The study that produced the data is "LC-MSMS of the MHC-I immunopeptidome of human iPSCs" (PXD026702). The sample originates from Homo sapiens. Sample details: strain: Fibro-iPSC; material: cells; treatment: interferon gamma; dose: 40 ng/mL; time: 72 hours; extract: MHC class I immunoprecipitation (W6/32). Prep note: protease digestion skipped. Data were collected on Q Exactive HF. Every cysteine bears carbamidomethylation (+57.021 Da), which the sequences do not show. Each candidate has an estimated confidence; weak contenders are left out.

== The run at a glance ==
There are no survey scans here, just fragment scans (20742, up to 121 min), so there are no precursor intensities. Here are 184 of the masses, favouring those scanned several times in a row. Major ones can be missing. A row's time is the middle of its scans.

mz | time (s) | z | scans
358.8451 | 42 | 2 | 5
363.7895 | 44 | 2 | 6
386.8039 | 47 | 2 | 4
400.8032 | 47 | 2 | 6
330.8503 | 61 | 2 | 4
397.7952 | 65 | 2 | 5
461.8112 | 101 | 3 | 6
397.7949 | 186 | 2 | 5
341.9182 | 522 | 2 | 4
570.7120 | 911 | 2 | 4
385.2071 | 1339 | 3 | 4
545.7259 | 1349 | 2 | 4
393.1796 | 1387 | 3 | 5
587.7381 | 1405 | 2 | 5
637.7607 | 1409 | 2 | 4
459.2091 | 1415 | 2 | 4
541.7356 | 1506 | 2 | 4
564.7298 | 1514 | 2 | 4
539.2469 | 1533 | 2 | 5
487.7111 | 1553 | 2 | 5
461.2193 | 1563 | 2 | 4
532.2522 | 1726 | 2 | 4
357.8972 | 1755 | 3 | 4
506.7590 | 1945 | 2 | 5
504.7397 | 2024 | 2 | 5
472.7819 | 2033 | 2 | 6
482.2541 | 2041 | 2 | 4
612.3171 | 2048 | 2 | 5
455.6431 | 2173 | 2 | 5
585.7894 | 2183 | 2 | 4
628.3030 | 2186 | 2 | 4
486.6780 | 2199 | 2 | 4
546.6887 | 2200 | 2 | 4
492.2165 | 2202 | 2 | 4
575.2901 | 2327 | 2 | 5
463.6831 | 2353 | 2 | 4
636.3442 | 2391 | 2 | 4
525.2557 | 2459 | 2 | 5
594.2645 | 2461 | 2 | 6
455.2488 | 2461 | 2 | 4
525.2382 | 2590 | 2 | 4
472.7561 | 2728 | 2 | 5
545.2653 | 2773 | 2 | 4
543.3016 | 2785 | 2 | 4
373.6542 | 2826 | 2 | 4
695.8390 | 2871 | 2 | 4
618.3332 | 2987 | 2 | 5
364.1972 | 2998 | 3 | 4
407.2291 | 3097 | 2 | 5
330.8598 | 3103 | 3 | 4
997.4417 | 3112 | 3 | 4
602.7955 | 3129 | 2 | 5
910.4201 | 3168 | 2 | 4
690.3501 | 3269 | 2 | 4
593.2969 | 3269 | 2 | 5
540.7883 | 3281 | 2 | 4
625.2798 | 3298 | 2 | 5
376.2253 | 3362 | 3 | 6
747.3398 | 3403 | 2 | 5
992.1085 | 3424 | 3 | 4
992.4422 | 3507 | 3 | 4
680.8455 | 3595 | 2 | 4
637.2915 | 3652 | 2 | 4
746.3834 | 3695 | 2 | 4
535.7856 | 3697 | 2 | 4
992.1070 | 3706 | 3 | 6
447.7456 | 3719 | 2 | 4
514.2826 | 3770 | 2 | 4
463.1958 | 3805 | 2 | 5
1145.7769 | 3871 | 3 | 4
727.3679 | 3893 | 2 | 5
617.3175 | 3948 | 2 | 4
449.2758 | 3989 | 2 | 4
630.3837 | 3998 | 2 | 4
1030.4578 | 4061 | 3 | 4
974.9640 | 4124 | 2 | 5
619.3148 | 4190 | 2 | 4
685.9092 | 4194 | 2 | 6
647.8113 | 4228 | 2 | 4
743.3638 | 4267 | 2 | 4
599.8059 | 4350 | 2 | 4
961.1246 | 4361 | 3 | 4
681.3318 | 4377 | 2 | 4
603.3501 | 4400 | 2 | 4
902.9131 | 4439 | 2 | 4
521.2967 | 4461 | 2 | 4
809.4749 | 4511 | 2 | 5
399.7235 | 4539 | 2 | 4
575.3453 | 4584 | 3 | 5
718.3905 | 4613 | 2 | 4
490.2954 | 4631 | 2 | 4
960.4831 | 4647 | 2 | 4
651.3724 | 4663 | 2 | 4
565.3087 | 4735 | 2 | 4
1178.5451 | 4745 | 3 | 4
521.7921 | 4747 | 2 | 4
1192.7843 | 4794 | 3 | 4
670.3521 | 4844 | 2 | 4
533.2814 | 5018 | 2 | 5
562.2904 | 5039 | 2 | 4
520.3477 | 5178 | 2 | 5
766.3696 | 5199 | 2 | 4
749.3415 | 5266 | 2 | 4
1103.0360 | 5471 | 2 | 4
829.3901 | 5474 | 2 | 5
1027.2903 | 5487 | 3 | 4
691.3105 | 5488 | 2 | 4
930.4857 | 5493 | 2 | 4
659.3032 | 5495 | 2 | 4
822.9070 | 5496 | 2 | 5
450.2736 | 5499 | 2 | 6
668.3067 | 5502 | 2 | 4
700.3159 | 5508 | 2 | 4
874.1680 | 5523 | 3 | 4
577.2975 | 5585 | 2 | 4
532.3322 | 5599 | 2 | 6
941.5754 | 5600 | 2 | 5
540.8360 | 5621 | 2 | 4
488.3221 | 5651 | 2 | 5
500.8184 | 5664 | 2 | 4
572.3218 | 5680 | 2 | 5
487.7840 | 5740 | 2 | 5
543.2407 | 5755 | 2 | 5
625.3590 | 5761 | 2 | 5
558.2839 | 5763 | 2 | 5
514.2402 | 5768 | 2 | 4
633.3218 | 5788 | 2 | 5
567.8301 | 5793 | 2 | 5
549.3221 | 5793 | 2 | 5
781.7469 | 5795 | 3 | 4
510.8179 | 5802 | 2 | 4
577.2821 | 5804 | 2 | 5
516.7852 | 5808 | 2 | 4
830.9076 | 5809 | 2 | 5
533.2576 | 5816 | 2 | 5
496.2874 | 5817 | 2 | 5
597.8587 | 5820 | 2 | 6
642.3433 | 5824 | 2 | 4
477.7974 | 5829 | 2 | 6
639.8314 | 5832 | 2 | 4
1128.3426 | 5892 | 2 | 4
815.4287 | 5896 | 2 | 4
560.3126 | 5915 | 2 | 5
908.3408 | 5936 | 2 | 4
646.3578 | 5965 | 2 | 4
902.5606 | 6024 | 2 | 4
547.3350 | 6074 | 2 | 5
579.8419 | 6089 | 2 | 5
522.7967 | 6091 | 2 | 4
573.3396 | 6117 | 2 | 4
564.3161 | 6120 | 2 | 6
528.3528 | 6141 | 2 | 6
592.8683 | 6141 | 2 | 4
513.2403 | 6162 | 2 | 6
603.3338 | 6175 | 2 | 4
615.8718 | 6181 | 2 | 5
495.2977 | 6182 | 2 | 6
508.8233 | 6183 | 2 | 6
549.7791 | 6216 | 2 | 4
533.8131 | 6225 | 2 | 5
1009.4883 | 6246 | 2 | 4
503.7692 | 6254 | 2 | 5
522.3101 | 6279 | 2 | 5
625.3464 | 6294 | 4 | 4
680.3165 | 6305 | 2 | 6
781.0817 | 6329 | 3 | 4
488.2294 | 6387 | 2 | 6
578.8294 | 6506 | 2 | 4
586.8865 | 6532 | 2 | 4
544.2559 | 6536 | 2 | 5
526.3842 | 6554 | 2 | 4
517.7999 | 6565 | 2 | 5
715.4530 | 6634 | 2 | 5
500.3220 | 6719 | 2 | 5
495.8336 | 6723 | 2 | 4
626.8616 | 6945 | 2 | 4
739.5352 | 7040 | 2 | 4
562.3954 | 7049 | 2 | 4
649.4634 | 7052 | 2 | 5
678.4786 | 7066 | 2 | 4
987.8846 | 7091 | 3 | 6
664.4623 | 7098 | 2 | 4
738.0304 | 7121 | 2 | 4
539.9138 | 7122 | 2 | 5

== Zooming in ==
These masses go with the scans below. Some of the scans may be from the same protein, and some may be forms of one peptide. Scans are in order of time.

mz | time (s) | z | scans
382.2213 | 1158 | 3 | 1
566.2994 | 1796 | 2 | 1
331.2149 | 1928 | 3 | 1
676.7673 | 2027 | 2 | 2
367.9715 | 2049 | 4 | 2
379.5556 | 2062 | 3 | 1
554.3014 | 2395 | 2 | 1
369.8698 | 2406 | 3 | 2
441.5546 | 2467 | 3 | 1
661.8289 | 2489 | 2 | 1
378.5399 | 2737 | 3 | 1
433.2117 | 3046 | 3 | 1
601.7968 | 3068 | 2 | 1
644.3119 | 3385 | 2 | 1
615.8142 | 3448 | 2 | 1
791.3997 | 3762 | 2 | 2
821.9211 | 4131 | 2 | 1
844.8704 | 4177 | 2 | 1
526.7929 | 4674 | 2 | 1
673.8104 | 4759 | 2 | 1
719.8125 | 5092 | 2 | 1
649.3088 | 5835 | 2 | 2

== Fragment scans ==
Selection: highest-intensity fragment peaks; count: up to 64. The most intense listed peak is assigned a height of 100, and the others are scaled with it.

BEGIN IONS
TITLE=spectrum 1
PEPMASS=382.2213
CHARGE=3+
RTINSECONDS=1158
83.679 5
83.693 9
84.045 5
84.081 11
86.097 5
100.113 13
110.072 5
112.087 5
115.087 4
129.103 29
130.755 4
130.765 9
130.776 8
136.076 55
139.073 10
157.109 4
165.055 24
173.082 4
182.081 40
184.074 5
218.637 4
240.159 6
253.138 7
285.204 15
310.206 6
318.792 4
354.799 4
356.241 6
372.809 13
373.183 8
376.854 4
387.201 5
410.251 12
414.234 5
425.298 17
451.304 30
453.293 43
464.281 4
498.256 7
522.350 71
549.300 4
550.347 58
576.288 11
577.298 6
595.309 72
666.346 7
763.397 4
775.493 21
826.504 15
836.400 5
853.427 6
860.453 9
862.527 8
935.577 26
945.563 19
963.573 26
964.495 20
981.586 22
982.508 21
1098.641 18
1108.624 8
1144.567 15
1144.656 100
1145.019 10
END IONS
Rank 1: RKPPAPKSTY
Conf.: confident, 99%
Other contenders: none found
Source protein: Cytotoxic granule associated RNA binding protein TIA1 (TIA1, P31483)
Identified fragments:
- 182.081: y1 +Y
- 498.256: y4 +KST
- 595.309: y5 +P
- 666.346: y6 +A
- 763.397: y7 +P
- 860.453: y8 +P
- 285.204: b2 +RK
- 240.159: b4++ +PP
- 550.347: b5 +A
- 775.493: b7 +PK
- 862.527: b8 +S
- 963.573: b9 +T
- 577.298: y5-H2O
- 945.563: b9-H2O
- 522.350: a5
- 935.577: a9
- 414.234: int(PKST)
- 84.081: Imm-K-NH3
- 112.087: Imm-R-NH3
- 136.076: Imm-Y

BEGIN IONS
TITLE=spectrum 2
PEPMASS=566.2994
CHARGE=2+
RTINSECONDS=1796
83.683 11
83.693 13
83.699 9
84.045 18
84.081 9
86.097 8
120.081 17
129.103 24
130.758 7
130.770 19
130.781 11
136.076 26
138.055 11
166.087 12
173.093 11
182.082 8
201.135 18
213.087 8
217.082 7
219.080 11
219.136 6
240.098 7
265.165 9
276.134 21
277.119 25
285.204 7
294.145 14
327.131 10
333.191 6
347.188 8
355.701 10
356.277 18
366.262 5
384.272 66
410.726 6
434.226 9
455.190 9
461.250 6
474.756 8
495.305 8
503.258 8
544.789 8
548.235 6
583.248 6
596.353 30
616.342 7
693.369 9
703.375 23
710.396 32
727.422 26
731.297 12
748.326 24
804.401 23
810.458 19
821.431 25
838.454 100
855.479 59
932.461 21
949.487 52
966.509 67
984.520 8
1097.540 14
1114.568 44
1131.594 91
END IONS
Rank 1: RKVPDNQQF
Conf.: confident, 99%
Other contenders: none found
Source protein: GTP-binding protein 2 (GTPBP2, Q9BX10)
Identified fragments:
- 166.087: y1 +F
- 294.145: y2 +Q
- 748.326: y6
- 285.204: b2 +RK
- 384.272: b3 +V
- 596.353: b5 +PD
- 710.396: b6 +N
- 355.701: b6++
- 838.454: b7 +Q
- 966.509: b8 +Q
- 276.134: y2-H2O
- 277.119: y2-NH3
- 731.297: y6-NH3
- 366.262: b3-H2O
- 693.369: b6-NH3
- 347.188: b6-NH3++
- 821.431: b7-NH3
- 410.726: b7-H2O++
- 949.487: b8-NH3
- 474.756: b8-H2O++
- 356.277: a3
- 810.458: a7
- 1131.594: p
- 213.087: int(PD)
- 327.131: int(PDN)
- 455.190: int(PDNQ)
- 583.248: int(PDNQQ)
- 84.045: Imm-Q-NH3
- 84.081: Imm-K-NH3
- 120.081: Imm-F

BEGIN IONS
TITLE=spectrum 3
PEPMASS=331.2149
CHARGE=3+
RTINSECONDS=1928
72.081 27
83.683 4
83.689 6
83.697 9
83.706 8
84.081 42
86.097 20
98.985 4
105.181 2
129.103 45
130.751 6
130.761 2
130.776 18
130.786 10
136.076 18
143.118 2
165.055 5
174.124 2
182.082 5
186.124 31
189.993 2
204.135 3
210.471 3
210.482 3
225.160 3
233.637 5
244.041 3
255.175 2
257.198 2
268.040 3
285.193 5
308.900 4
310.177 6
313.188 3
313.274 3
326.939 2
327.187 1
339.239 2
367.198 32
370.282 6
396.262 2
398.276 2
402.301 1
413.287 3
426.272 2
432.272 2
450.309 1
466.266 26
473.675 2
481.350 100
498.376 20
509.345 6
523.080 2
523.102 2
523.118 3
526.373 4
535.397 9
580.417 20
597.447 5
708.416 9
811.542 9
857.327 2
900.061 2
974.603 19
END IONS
Rank 1: KKVGIVGKY
Conf.: confident, 99%
Other contenders: none found
Source protein: Large ribosomal subunit protein eL43 (RPL37A, P61513)
Identified fragments:
- 182.082: y1 +Y
- 310.177: y2 +K
- 367.198: y3 +G
- 466.266: y4 +V
- 233.637: y4++
- 432.272: y8++
- 257.198: b2 +KK
- 129.103: b2++
- 413.287: b4 +VG
- 526.373: b5 +I
- 339.239: b3-NH3
- 396.262: b4-NH3
- 509.345: b5-NH3
- 255.175: b5-NH3++
- 498.376: a5
- 285.193: int(KVG)
- 398.276: int(KVGI)
- 72.081: Imm-V
- 84.081: Imm-K-NH3
- 86.097: Imm-L/I
- 136.076: Imm-Y

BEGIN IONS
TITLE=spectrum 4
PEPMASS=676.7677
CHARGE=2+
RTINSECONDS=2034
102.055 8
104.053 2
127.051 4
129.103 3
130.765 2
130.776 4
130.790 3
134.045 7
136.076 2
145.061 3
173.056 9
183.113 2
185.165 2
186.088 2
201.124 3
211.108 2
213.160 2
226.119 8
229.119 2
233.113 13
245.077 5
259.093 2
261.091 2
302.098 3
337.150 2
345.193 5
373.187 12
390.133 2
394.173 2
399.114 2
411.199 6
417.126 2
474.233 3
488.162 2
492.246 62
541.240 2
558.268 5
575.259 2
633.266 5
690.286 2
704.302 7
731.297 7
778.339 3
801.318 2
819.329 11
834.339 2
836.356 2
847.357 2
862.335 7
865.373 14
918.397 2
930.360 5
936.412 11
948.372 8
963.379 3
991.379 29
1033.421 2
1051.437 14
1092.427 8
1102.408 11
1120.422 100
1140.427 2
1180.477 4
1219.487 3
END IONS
Rank 1: GDEDASRMEEVD
Conf.: confident, 99%
Other contenders: none found
Source protein: Heat shock protein HSP 90-beta (HSP90AB1, P08238) (or a close relative)
Identified fragments:
- 134.045: y1 +D
- 233.113: y2 +V
- 778.339: y6
- 865.373: y7 +S
- 936.412: y8 +A
- 1051.437: y9 +D
- 1180.477: y10 +E
- 173.056: b2 +GD
- 302.098: b3 +E
- 417.126: b4 +D
- 488.162: b5 +A
- 731.297: b7 +SR
- 862.335: b8 +M
- 991.379: b9 +E
- 1120.422: b10 +E
- 1219.487: b11 +V
- 847.357: y7-H2O
- 918.397: y8-H2O
- 1033.421: y9-H2O
- 399.114: b4-H2O
- 1102.408: b10-H2O
- 145.061: a2
- 834.339: a8
- 963.379: a9
- 1092.427: a10
- 201.124: int(EV-CO)
- 211.108: int(EV-H2O)
- 229.119: int(EV)
- 245.077: int(DE)
- 259.093: int(EE)
- 261.091: int(ME)
- 390.133: int(MEE)
- 102.055: Imm-E
- 104.053: Imm-M

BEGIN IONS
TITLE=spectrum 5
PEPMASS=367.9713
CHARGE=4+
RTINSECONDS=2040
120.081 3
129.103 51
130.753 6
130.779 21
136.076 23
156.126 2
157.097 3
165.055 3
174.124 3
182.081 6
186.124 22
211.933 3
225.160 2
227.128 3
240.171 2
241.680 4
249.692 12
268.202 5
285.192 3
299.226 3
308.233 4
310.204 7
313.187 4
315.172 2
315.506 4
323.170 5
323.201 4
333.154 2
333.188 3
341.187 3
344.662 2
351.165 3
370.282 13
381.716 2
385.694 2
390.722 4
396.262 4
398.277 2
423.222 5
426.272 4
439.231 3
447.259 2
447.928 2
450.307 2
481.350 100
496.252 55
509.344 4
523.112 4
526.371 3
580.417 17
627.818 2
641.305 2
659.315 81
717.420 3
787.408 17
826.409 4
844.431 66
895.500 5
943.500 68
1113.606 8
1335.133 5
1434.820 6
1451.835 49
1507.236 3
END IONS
Against scan 3, this peptide measures about 477.23 Da heavier. The peaks in common include scan 3's b2++, b5 and y1. Shifted by that mass: scan 3's y2 to 787.408 (y6 here), y3 to 844.431 (y7 here), y4 to 943.500 (y8 here).
Rank 1: KKVGIVGKYGTRY
Conf.: confident, 99%
Other contenders: none found
Source protein: Large ribosomal subunit protein eL43 (RPL37A, P61513)
Identified fragments:
- 182.081: y1 +Y
- 439.231: y3 +TR
- 496.252: y4 +G
- 659.315: y5 +Y
- 787.408: y6 +K
- 844.431: y7 +G
- 943.500: y8 +V
- 315.172: y8+++
- 1113.606: y10 +GI
- 129.103: b2++ +KK
- 526.371: b5 +VGI
- 641.305: y5-H2O
- 385.694: y6-NH3++
- 240.171: b2-NH3
- 396.262: b4-NH3
- 509.344: b5-NH3
- 157.097: int(VG)
- 186.124: int(GK)
- 285.192: int(KVG)
- 398.277: int(KVGI)
- 136.076: Imm-Y

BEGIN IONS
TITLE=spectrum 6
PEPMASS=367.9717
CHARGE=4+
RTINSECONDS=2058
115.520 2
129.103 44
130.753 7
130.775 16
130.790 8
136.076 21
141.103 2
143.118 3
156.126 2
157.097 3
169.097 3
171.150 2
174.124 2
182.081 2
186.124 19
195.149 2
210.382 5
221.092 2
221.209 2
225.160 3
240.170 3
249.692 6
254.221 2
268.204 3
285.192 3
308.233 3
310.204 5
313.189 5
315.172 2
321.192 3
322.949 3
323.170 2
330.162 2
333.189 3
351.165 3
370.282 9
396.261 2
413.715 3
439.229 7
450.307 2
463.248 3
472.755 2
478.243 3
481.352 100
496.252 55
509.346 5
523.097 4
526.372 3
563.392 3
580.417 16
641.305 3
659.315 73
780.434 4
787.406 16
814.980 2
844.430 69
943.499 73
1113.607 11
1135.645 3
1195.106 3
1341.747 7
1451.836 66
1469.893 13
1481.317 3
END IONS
Same precursor as scan 5 and at about the same time. Shared peaks include scan 5's y3, y4, y5, y6, y7, y8, y8+++ and y10.
Rank 1: KKVGIVGKYGTRY
Conf.: confident, 99%
Other contenders: none found
Source protein: Large ribosomal subunit protein eL43 (RPL37A, P61513)
Identified fragments:
- 182.081: y1 +Y
- 439.229: y3 +TR
- 496.252: y4 +G
- 659.315: y5 +Y
- 330.162: y5++
- 787.406: y6 +K
- 844.430: y7 +G
- 943.499: y8 +V
- 315.172: y8+++
- 1113.607: y10 +GI
- 129.103: b2++ +KK
- 526.372: b5 +VGI
- 478.243: y4-H2O
- 641.305: y5-H2O
- 413.715: y7-H2O++
- 463.248: y8-H2O++
- 240.170: b2-NH3
- 396.261: b4-NH3
- 509.346: b5-NH3
- 157.097: int(VG)
- 186.124: int(GK)
- 221.092: int(YG)
- 285.192: int(KVG)
- 136.076: Imm-Y

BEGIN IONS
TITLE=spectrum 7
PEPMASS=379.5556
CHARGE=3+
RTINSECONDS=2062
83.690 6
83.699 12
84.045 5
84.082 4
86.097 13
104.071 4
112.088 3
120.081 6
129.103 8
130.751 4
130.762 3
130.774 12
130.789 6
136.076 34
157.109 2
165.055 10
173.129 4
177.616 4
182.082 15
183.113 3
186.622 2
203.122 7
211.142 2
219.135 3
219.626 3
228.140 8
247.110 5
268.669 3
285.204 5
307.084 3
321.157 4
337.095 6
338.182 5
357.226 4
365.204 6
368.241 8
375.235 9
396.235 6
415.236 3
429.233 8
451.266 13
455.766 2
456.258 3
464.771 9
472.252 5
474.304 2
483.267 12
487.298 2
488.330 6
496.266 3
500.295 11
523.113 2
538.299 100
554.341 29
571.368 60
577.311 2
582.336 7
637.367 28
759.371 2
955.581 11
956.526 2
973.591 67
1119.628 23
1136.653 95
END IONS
Rank 1: RKSQVSIRY
Conf.: confident, 99%
Other contenders: none found
Source protein: High affinity copper uptake protein 1 (SLC31A1, O15431)
Identified fragments:
- 182.082: y1 +Y
- 338.182: y2 +R
- 451.266: y3 +I
- 538.299: y4 +S
- 637.367: y5 +V
- 285.204: b2 +RK
- 186.622: b3++ +S
- 500.295: b4 +Q
- 955.581: b8
- 321.157: y2-NH3
- 177.616: b3-H2O++
- 483.267: b4-NH3
- 582.336: b5-NH3
- 1136.653: p
- 357.226: int(SIR)
- 84.045: Imm-Q-NH3
- 84.082: Imm-K-NH3
- 86.097: Imm-L/I
- 112.088: Imm-R-NH3
- 136.076: Imm-Y

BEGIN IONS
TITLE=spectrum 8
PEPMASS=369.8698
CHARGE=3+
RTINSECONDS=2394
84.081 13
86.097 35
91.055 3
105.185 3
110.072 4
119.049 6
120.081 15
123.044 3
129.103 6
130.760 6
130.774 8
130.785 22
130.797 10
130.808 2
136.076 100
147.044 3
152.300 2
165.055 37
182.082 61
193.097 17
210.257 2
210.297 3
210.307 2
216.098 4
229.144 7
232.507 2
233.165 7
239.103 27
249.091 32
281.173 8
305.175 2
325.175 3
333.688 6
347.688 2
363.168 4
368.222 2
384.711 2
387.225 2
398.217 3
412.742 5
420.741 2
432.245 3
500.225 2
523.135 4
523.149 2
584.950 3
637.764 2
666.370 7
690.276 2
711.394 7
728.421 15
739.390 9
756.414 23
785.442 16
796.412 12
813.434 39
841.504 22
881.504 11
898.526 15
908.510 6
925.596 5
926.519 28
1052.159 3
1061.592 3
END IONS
Rank 1: KKHSQFIGY
Conf.: confident, 99%
Other contenders: none found
Source protein: Heat shock protein HSP 90-beta (HSP90AB1, P08238) (or a close relative)
Identified fragments:
- 182.082: y1 +Y
- 239.103: y2 +G
- 129.103: b2++ +KK
- 305.175: b5++ +HSQ
- 756.414: b6 +F
- 926.519: b8 +IG
- 739.390: b6-NH3
- 908.510: b8-H2O
- 728.421: a6
- 898.526: a8
- 216.098: int(SQ)
- 363.168: int(SQF)
- 500.225: int(HSQF)
- 84.081: Imm-K-NH3
- 86.097: Imm-L/I
- 110.072: Imm-H
- 120.081: Imm-F
- 136.076: Imm-Y

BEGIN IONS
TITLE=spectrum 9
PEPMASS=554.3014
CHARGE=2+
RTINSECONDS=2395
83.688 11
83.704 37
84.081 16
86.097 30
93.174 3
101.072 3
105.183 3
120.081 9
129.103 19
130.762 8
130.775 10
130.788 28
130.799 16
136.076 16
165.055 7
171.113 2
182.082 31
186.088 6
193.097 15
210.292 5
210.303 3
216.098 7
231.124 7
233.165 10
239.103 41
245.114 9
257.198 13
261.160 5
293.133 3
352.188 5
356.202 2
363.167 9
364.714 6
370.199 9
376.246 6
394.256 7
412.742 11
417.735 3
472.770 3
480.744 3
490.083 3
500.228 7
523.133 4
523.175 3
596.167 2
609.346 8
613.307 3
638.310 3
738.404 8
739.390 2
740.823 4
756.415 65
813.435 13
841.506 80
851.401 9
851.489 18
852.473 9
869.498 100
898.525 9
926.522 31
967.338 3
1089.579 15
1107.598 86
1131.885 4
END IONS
Same neutral mass as scan 8, at another charge and at about the same time. Recurring here: that scan's b6, b8, y1 and y2.
Rank 1: KKHSQFIGY
Conf.: confident, 99%
Other contenders: none found
Source protein: Heat shock protein HSP 90-beta (HSP90AB1, P08238) (or a close relative)
Identified fragments:
- 182.082: y1 +Y
- 239.103: y2 +G
- 352.188: y3 +I
- 851.401: y7
- 257.198: b2 +KK
- 394.256: b3 +H
- 609.346: b5 +SQ
- 756.415: b6 +F
- 869.498: b7 +I
- 926.522: b8 +G
- 376.246: b3-H2O
- 738.404: b6-H2O
- 739.390: b6-NH3
- 370.199: b6-NH3++
- 851.489: b7-H2O
- 852.473: b7-NH3
- 841.506: a7
- 898.525: a8
- 1107.598: p
- 171.113: int(IG)
- 216.098: int(SQ)
- 233.165: int(FI-CO)
- 261.160: int(FI)
- 363.167: int(SQF)
- 500.228: int(HSQF)
- 84.081: Imm-K-NH3
- 86.097: Imm-L/I
- 101.072: Imm-Q
- 120.081: Imm-F
- 136.076: Imm-Y

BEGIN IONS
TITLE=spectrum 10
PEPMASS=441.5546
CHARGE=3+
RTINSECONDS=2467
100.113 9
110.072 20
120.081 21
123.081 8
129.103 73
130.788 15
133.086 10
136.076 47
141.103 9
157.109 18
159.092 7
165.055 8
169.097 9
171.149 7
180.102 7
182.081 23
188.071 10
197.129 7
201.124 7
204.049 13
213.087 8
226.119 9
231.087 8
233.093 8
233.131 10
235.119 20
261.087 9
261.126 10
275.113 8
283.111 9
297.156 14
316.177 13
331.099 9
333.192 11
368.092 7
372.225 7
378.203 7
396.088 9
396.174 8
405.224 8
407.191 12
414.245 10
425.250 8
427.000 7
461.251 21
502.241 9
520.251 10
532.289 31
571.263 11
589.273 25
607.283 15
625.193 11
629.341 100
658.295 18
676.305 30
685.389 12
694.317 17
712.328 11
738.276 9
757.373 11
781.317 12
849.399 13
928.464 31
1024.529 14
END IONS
Rank 1: HPVADSSPAGAKW
Conf.: confident, 99%
Other contenders: none found
Source protein: BPTF-associated chromatin complex component 1 (BACC1, Q8IXM2)
Identified fragments:
- 333.192: y2 +KW
- 461.251: y4 +GA
- 532.289: y5 +A
- 629.341: y6 +P
- 235.119: b2 +HP
- 405.224: b4 +VA
- 520.251: b5 +D
- 607.283: b6 +S
- 694.317: b7 +S
- 316.177: b3-H2O
- 502.241: b5-H2O
- 589.273: b6-H2O
- 676.305: b7-H2O
- 226.119: int(PAG)
- 297.156: int(PAGA)
- 425.250: int(PAGAK)
- 110.072: Imm-H
- 159.092: Imm-W

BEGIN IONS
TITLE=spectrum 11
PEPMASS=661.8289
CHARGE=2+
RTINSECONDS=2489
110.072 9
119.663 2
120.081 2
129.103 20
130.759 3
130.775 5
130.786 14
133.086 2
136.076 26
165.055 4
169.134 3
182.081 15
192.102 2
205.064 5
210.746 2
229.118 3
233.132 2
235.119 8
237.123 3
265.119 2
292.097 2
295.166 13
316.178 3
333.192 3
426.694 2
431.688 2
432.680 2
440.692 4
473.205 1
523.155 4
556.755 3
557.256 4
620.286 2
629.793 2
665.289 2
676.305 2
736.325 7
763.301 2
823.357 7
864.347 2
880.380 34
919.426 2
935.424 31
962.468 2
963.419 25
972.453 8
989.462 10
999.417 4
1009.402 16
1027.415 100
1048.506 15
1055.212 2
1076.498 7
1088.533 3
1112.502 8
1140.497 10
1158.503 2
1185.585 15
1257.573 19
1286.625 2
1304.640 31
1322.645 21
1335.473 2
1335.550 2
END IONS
Rank 1: HPVADSSPAGAKW
Conf.: probable, 90%
Other contenders: none found
Source protein: BPTF-associated chromatin complex component 1 (BACC1, Q8IXM2)
Identified fragments:
- 333.192: y2 +KW
- 989.462: y10
- 1088.533: y11 +V
- 1185.585: y12 +P
- 235.119: b2 +HP
- 919.426: b10
- 316.178: b3-H2O
- 676.305: b7-H2O
- 972.453: b11-H2O
- 1322.645: p
- 110.072: Imm-H
Looks chimeric with: YTERDASGM[Oxidation]LY [z=2] - y1 182.081, b2 265.119, y2 295.166, b5 665.289, b6 736.325, b7 823.357, b8 880.380, b9 1027.415, b10 1140.497, y10 1158.503

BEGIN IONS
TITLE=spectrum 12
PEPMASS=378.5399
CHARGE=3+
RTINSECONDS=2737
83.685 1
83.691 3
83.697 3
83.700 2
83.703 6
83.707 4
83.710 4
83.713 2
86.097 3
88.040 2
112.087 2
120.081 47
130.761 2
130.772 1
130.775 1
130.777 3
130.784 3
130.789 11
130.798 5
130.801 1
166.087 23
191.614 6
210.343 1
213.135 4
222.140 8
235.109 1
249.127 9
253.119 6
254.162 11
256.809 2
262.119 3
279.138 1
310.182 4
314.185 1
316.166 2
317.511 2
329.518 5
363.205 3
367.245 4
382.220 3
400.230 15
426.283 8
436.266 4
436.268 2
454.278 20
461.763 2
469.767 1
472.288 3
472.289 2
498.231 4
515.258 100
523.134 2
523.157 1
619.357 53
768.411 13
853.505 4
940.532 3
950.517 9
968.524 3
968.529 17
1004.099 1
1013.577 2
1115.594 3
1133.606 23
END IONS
Rank 1: RKDDPRLSF
Conf.: confident, 99%
Other contenders: none found
Source protein: DNA-dependent protein kinase catalytic subunit (PRKDC, P78527)
Identified fragments:
- 166.087: y1 +F
- 253.119: y2 +S
- 619.357: y5 +PRL
- 310.182: y5++
- 400.230: b3 +RKD
- 515.258: b4 +D
- 768.411: b6 +PR
- 968.529: b8 +LS
- 235.109: y2-H2O
- 382.220: b3-H2O
- 191.614: b3-H2O++
- 498.231: b4-NH3
- 249.127: b4-H2O++
- 950.517: b8-H2O
- 940.532: a8
- 1133.606: p
- 254.162: int(PR)
- 367.245: int(PRL)
- 454.278: int(PRLS)
- 86.097: Imm-L/I
- 88.040: Imm-D
- 112.087: Imm-R-NH3
- 120.081: Imm-F

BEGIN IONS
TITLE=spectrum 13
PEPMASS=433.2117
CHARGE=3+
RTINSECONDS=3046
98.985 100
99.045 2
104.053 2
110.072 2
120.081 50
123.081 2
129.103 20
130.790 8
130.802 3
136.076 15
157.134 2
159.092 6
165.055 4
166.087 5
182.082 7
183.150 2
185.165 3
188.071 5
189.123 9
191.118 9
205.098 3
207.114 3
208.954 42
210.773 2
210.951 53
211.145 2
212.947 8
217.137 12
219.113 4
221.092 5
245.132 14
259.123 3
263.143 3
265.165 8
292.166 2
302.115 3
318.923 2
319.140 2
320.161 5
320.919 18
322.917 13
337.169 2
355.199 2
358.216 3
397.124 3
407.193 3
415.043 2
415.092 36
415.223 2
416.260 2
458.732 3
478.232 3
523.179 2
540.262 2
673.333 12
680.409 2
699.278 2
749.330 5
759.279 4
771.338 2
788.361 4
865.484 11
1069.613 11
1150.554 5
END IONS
Rank 1: FAYKDPEKNW
Conf.: confident, 99%
Other contenders: none found
Source protein: Structural maintenance of chromosomes protein 2 (SMC2, O95347)
Identified fragments:
- 205.098: y1 +W
- 319.140: y2 +N
- 673.333: y5 +PEK
- 337.169: y5++
- 788.361: y6 +D
- 458.732: y7++ +K
- 540.262: y8++ +Y
- 1150.554: y9 +A
- 219.113: b2 +FA
- 302.115: y2-NH3
- 771.338: y6-NH3
- 191.118: a2
- 355.199: int(PEK)
- 407.193: int(YKD)
- 478.232: int(AYKD)
- 120.081: Imm-F
- 136.076: Imm-Y
- 159.092: Imm-W

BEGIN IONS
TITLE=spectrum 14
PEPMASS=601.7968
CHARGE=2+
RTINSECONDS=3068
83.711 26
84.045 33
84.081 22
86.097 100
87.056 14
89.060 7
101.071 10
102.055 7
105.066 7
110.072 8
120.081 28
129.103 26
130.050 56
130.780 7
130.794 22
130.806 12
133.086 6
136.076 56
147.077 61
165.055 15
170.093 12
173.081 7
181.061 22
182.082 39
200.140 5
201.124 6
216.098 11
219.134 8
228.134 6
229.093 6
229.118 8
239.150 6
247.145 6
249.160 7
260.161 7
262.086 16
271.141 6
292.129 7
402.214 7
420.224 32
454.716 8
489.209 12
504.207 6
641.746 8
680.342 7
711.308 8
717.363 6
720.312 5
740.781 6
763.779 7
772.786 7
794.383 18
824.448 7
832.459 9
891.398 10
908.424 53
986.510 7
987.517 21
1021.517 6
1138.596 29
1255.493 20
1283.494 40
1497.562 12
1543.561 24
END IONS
Rank 1: KQYPYNNLY
Conf.: confident, 99%
Other contenders: none found
Source protein: NADH dehydrogenase [ubiquinone] 1 beta subcomplex subunit 8, mitochondrial (NDUFB8, O95169)
Identified fragments:
- 182.082: y1 +Y
- 420.224: b3 +KQY
- 680.342: b5 +PY
- 794.383: b6 +N
- 908.424: b7 +N
- 454.716: b7++
- 1021.517: b8 +L
- 239.150: b2-H2O
- 402.214: b3-H2O
- 891.398: b7-NH3
- 489.209: int(PYNN)
- 84.045: Imm-Q-NH3
- 84.081: Imm-K-NH3
- 86.097: Imm-L/I
- 87.056: Imm-N
- 101.071: Imm-Q
- 136.076: Imm-Y

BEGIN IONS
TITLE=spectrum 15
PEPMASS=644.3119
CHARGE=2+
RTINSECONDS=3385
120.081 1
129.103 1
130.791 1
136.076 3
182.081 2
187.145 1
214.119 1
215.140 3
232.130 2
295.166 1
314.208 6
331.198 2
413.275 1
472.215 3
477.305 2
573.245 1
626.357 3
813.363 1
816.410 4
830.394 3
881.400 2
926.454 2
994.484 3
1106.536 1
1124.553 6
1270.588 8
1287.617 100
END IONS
Rank 1: RAEDAMRLYY
Conf.: probable, 90%
Other contenders: none found
Source protein: DNA-directed RNA polymerase II subunit RPB9 (POLR2I, P36954)
Identified fragments:
- 182.081: y1 +Y
- 816.410: y6
- 472.215: b4
- 830.394: b7 +AMR
- 1106.536: b9 +LY
- 813.363: b7-NH3
- 926.454: b8-NH3
- 1287.617: p
- 136.076: Imm-Y

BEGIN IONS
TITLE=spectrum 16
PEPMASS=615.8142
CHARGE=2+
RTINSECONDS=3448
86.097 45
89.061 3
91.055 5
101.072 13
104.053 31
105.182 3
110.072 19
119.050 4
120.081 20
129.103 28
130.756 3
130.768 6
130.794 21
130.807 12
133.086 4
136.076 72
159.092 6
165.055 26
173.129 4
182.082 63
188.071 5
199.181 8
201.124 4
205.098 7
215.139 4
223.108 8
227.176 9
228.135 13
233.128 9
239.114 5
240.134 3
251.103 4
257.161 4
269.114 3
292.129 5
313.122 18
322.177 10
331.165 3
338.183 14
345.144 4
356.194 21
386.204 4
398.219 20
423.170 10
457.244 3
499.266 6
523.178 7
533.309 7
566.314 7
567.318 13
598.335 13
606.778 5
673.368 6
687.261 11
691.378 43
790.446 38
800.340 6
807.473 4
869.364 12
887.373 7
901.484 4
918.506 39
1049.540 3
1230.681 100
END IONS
Rank 1: KQYISAVQMY
Conf.: confident, 99%
Other contenders: none found
Source protein: RNA polymerase-associated protein CTR9 homolog (CTR9, Q6PD62)
Identified fragments:
- 182.082: y1 +Y
- 313.122: y2 +M
- 257.161: b2 +KQ
- 533.309: b4 +YI
- 691.378: b6 +SA
- 790.446: b7 +V
- 918.506: b8 +Q
- 1049.540: b9 +M
- 423.170: y3-H2O
- 240.134: b2-NH3
- 673.368: b6-H2O
- 901.484: b8-NH3
- 173.129: int(IS-CO)
- 201.124: int(IS)
- 228.135: int(VQ)
- 292.129: int(QY)
- 386.204: int(SAVQ)
- 86.097: Imm-L/I
- 101.072: Imm-Q
- 104.053: Imm-M
- 136.076: Imm-Y

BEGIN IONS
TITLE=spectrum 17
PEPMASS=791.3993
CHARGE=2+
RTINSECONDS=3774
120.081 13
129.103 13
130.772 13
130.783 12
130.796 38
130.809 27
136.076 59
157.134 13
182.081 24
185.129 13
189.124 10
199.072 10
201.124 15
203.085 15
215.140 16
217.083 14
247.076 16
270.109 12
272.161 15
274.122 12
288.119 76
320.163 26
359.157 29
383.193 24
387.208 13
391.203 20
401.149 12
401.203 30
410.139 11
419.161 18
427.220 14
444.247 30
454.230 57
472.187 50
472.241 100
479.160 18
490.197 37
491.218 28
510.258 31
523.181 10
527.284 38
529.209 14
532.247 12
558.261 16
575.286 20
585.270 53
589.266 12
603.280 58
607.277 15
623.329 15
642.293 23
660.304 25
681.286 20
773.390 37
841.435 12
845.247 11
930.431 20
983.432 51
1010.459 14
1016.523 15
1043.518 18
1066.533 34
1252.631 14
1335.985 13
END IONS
Rank 1: TIDAAGTSNGVRVTGY
Conf.: probable, 90%
Other contenders: none found
Source protein: Peripheral-type benzodiazepine receptor-associated protein 1 (TSPOAP1, O95153)
Identified fragments:
- 182.081: y1 +Y
- 1252.631: y13
- 215.140: b2 +TI
- 401.203: b4 +DA
- 472.241: b5 +A
- 383.193: b4-H2O
- 454.230: b5-H2O
- 444.247: a5
- 136.076: Imm-Y

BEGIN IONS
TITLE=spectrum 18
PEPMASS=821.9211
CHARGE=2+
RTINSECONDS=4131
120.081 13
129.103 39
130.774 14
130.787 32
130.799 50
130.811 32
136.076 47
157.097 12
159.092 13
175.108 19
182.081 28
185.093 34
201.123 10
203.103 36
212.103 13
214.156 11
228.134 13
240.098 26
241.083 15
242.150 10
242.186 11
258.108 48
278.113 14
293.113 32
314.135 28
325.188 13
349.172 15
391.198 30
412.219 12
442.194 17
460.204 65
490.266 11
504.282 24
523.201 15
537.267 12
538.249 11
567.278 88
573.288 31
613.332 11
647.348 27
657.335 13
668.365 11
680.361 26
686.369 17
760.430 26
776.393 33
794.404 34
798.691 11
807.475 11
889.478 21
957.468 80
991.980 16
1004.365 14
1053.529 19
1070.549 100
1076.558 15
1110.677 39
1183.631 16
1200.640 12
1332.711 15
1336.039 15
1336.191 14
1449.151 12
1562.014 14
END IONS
Rank 1: TTEQILYNIKQEY
Conf.: confident, 99%
Other contenders: none found
Source protein: Akirin-2 (AKIRIN2, Q53H80)
Identified fragments:
- 182.081: y1 +Y
- 567.278: y4 +KQE
- 680.361: y5 +I
- 794.404: y6 +N
- 957.468: y7 +Y
- 1070.549: y8 +L
- 1183.631: y9 +I
- 203.103: b2 +TT
- 460.204: b4 +EQ
- 573.288: b5 +I
- 686.369: b6 +L
- 1076.558: b9 +YNI
- 1332.711: b11 +KQ
- 293.113: y2-H2O
- 776.393: y6-H2O
- 1053.529: y8-NH3
- 647.348: y10-H2O++
- 185.093: b2-H2O
- 314.135: b3-H2O
- 442.194: b4-H2O
- 668.365: b6-H2O
- 175.108: a2
- 214.156: int(QI-CO)
- 228.134: int(NI)
- 240.098: int(EQ-H2O)
- 242.150: int(QI)
- 242.186: int(IK)
- 258.108: int(EQ)
- 278.113: int(YN)
- 391.198: int(LYN)
- 504.282: int(ILYN)
- 136.076: Imm-Y

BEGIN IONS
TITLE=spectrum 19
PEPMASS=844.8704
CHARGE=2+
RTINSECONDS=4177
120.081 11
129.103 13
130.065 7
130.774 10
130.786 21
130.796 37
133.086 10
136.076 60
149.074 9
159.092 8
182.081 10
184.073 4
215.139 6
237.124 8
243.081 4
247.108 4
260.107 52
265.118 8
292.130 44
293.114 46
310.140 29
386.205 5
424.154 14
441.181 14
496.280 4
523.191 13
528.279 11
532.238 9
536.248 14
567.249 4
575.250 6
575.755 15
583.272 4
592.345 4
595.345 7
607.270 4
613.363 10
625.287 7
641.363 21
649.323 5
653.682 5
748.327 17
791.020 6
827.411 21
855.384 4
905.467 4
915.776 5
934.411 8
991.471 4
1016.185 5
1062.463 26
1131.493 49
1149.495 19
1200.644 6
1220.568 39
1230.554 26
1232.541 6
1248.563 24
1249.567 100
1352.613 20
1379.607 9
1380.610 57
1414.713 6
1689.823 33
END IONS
Rank 1: YTDRPDWQSVMQY
Conf.: confident, 99%
Other contenders: none found
Source protein: Cytospin-B (SPECC1, Q5M775)
Identified fragments:
- 182.081: y1 +Y
- 310.140: y2 +Q
- 441.181: y3 +M
- 265.118: b2 +YT
- 536.248: b4 +DR
- 748.327: b6 +PD
- 934.411: b7 +W
- 1062.463: b8 +Q
- 1149.495: b9 +S
- 575.250: b9++
- 1248.563: b10 +V
- 1379.607: b11 +M
- 292.130: y2-H2O
- 293.114: y2-NH3
- 424.154: y3-NH3
- 247.108: b2-H2O
- 1131.493: b9-H2O
- 1230.554: b10-H2O
- 237.124: a2
- 1220.568: a10
- 136.076: Imm-Y
- 159.092: Imm-W

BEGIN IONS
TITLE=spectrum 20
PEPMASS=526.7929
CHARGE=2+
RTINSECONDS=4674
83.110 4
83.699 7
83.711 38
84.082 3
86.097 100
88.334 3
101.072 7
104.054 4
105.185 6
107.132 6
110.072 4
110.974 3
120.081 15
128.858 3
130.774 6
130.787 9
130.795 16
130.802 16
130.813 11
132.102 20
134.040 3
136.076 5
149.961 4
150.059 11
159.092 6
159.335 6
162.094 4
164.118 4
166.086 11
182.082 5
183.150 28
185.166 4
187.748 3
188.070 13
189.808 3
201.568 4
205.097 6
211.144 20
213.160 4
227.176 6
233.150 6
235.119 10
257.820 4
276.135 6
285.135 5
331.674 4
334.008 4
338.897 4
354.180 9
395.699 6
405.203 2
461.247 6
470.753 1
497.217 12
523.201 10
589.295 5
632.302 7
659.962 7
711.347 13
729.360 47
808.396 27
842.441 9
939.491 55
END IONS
Rank 1: LPLPHFDTI
Conf.: probable, 95%
Other contenders: none found
Source protein: Targeting protein for Xklp2 (TPX2, Q9ULW0)
Identified fragments:
- 132.102: y1 +I
- 233.150: y2 +T
- 632.302: y5 +HFD
- 729.360: y6 +P
- 842.441: y7 +L
- 939.491: y8 +P
- 211.144: b2 +LP
- 461.247: b8++
- 711.347: y6-H2O
- 183.150: a2
- 235.119: int(PH)
- 285.135: int(HF)
- 497.217: int(PHFD)
- 86.097: Imm-L/I
- 110.072: Imm-H
- 120.081: Imm-F

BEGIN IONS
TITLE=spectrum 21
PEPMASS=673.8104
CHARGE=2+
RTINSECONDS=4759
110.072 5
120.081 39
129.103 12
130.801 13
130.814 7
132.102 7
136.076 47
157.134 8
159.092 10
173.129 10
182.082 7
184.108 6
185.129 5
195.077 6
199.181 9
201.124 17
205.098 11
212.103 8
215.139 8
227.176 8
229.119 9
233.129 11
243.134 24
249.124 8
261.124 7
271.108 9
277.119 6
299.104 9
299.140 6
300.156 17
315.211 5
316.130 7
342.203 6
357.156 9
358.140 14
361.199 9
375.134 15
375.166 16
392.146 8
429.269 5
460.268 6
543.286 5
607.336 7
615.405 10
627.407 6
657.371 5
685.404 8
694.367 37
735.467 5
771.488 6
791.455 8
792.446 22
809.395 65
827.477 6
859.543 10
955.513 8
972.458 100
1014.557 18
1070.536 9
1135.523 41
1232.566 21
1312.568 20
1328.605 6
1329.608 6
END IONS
Rank 1: NPYYDSFVRW
Conf.: confident, 99%
Other contenders: none found
Source protein: Leucine--tRNA ligase, cytoplasmic (LARS1, Q9P2J5)
Identified fragments:
- 205.098: y1 +W
- 361.199: y2 +R
- 460.268: y3 +V
- 607.336: y4 +F
- 694.367: y5 +S
- 809.395: y6 +D
- 972.458: y7 +Y
- 1135.523: y8 +Y
- 1232.566: y9 +P
- 212.103: b2 +NP
- 375.166: b3 +Y
- 195.077: b2-NH3
- 357.156: b3-H2O
- 358.140: b3-NH3
- 184.108: a2
- 233.129: int(PY-CO)
- 261.124: int(PY)
- 120.081: Imm-F
- 136.076: Imm-Y
- 159.092: Imm-W

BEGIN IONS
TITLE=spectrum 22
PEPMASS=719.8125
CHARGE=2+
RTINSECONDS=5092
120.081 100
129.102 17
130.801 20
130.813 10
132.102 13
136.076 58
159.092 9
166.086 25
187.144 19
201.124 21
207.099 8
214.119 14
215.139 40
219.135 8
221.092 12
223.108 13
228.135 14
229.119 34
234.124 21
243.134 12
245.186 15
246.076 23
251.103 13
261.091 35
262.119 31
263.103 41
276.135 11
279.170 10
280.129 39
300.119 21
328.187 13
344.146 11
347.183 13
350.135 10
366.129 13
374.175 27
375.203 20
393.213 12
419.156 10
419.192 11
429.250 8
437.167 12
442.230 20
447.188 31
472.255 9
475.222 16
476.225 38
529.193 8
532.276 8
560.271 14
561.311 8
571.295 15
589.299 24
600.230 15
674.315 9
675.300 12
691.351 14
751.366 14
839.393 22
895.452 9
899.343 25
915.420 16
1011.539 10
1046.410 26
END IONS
Rank 1: YSYDAPSDFINF
Conf.: confident, 99%
Other contenders: none found
Source protein: Targeting protein for Xklp2 (TPX2, Q9ULW0)
Identified fragments:
- 166.086: y1 +F
- 280.129: y2 +N
- 393.213: y3 +I
- 839.393: y7
- 251.103: b2 +YS
- 529.193: b4 +YD
- 600.230: b5 +A
- 899.343: b8 +PSD
- 1046.410: b9 +F
- 262.119: y2-H2O
- 263.103: y2-NH3
- 375.203: y3-H2O
- 223.108: a2
- 300.119: int(PSD)
- 350.135: int(YDA)
- 366.129: int(SYD)
- 437.167: int(SYDA)
- 447.188: int(YDAP)
- 560.271: int(PSDFI)
- 674.315: int(PSDFIN)
- 120.081: Imm-F
- 136.076: Imm-Y

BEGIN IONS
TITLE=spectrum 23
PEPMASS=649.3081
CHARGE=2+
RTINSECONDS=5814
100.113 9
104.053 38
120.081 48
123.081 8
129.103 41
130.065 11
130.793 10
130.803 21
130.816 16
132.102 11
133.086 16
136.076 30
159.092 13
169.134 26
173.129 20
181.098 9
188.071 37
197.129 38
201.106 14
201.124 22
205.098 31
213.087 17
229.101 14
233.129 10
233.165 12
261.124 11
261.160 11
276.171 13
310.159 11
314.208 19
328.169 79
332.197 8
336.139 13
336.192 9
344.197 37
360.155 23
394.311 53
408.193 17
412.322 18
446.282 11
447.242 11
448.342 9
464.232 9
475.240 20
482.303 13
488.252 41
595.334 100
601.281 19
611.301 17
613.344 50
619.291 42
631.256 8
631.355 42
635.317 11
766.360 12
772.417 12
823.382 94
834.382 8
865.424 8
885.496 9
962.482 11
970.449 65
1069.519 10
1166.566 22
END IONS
Rank 1: MPVFPDFKMW
Conf.: confident, 99%
Other contenders: none found
Source protein: RNA polymerase II-associated factor 1 homolog (PAF1, Q8N7H5)
Identified fragments:
- 205.098: y1 +W
- 336.139: y2 +M
- 464.232: y3 +K
- 611.301: y4 +F
- 823.382: y6 +PD
- 970.449: y7 +F
- 1069.519: y8 +V
- 1166.566: y9 +P
- 229.101: b2 +MP
- 328.169: b3 +V
- 475.240: b4 +F
- 834.382: b7 +PDF
- 962.482: b8 +K
- 310.159: b3-H2O
- 201.106: a2
- 447.242: a4
- 344.197: int(PVF)
- 360.155: int(FPD)
- 488.252: int(PDFK)
- 619.291: int(PDFKM)
- 104.053: Imm-M
- 120.081: Imm-F
- 159.092: Imm-W

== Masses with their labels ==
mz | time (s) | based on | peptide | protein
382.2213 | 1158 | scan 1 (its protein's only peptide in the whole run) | RKPPAPKSTY | TIA1 (rests on one peptide)
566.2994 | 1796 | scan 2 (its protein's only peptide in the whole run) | RKVPDNQQF | GTPBP2 (rests on one peptide)
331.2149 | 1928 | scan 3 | KKVGIVGKY | RPL37A
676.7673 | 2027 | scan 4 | GDEDASRMEEVD | HSP90AB1 (or a close relative)
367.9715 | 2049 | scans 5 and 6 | KKVGIVGKYGTRY | RPL37A
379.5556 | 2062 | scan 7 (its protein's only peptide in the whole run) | RKSQVSIRY | SLC31A1 (rests on one peptide)
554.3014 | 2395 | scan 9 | KKHSQFIGY | HSP90AB1 (or a close relative)
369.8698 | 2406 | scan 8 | KKHSQFIGY | HSP90AB1 (or a close relative)
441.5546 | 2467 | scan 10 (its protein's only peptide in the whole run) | HPVADSSPAGAKW | BACC1 (rests on one peptide)
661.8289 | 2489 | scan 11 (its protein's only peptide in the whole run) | HPVADSSPAGAKW | BACC1 (rests on one peptide)
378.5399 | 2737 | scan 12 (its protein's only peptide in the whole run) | RKDDPRLSF | PRKDC (rests on one peptide)
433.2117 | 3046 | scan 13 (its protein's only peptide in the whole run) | FAYKDPEKNW | SMC2 (rests on one peptide)
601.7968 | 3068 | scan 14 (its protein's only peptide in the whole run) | KQYPYNNLY | NDUFB8 (rests on one peptide)
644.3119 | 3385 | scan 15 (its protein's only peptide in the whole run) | RAEDAMRLYY | POLR2I (rests on one peptide)
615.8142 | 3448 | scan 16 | KQYISAVQMY | CTR9
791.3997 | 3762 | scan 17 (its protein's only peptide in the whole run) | TIDAAGTSNGVRVTGY | TSPOAP1 (rests on one peptide)
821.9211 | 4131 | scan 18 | TTEQILYNIKQEY | AKIRIN2
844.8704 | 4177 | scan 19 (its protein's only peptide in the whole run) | YTDRPDWQSVMQY | SPECC1 (rests on one peptide)
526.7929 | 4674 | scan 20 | LPLPHFDTI | TPX2
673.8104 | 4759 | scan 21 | NPYYDSFVRW | LARS1
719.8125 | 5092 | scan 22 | YSYDAPSDFINF | TPX2
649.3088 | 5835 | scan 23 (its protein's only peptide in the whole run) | MPVFPDFKMW | PAF1 (rests on one peptide)

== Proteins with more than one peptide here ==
- Scans 3, 5 and 6: 2 peptides of Large ribosomal subunit protein eL43 (RPL37A, P61513). These scans cover residues 6-18 of its 92 residues.
- Scans 4, 8 and 9: 2 peptides of Heat shock protein HSP 90-beta (HSP90AB1, P08238). These scans cover residues 203-211 and 713-724 of its 724 residues. Each could also come from a close relative.
- Scans 20 and 22: 2 peptides of Targeting protein for Xklp2 (TPX2, Q9ULW0). These scans cover residues 8-19 and 569-577 of its 747 residues.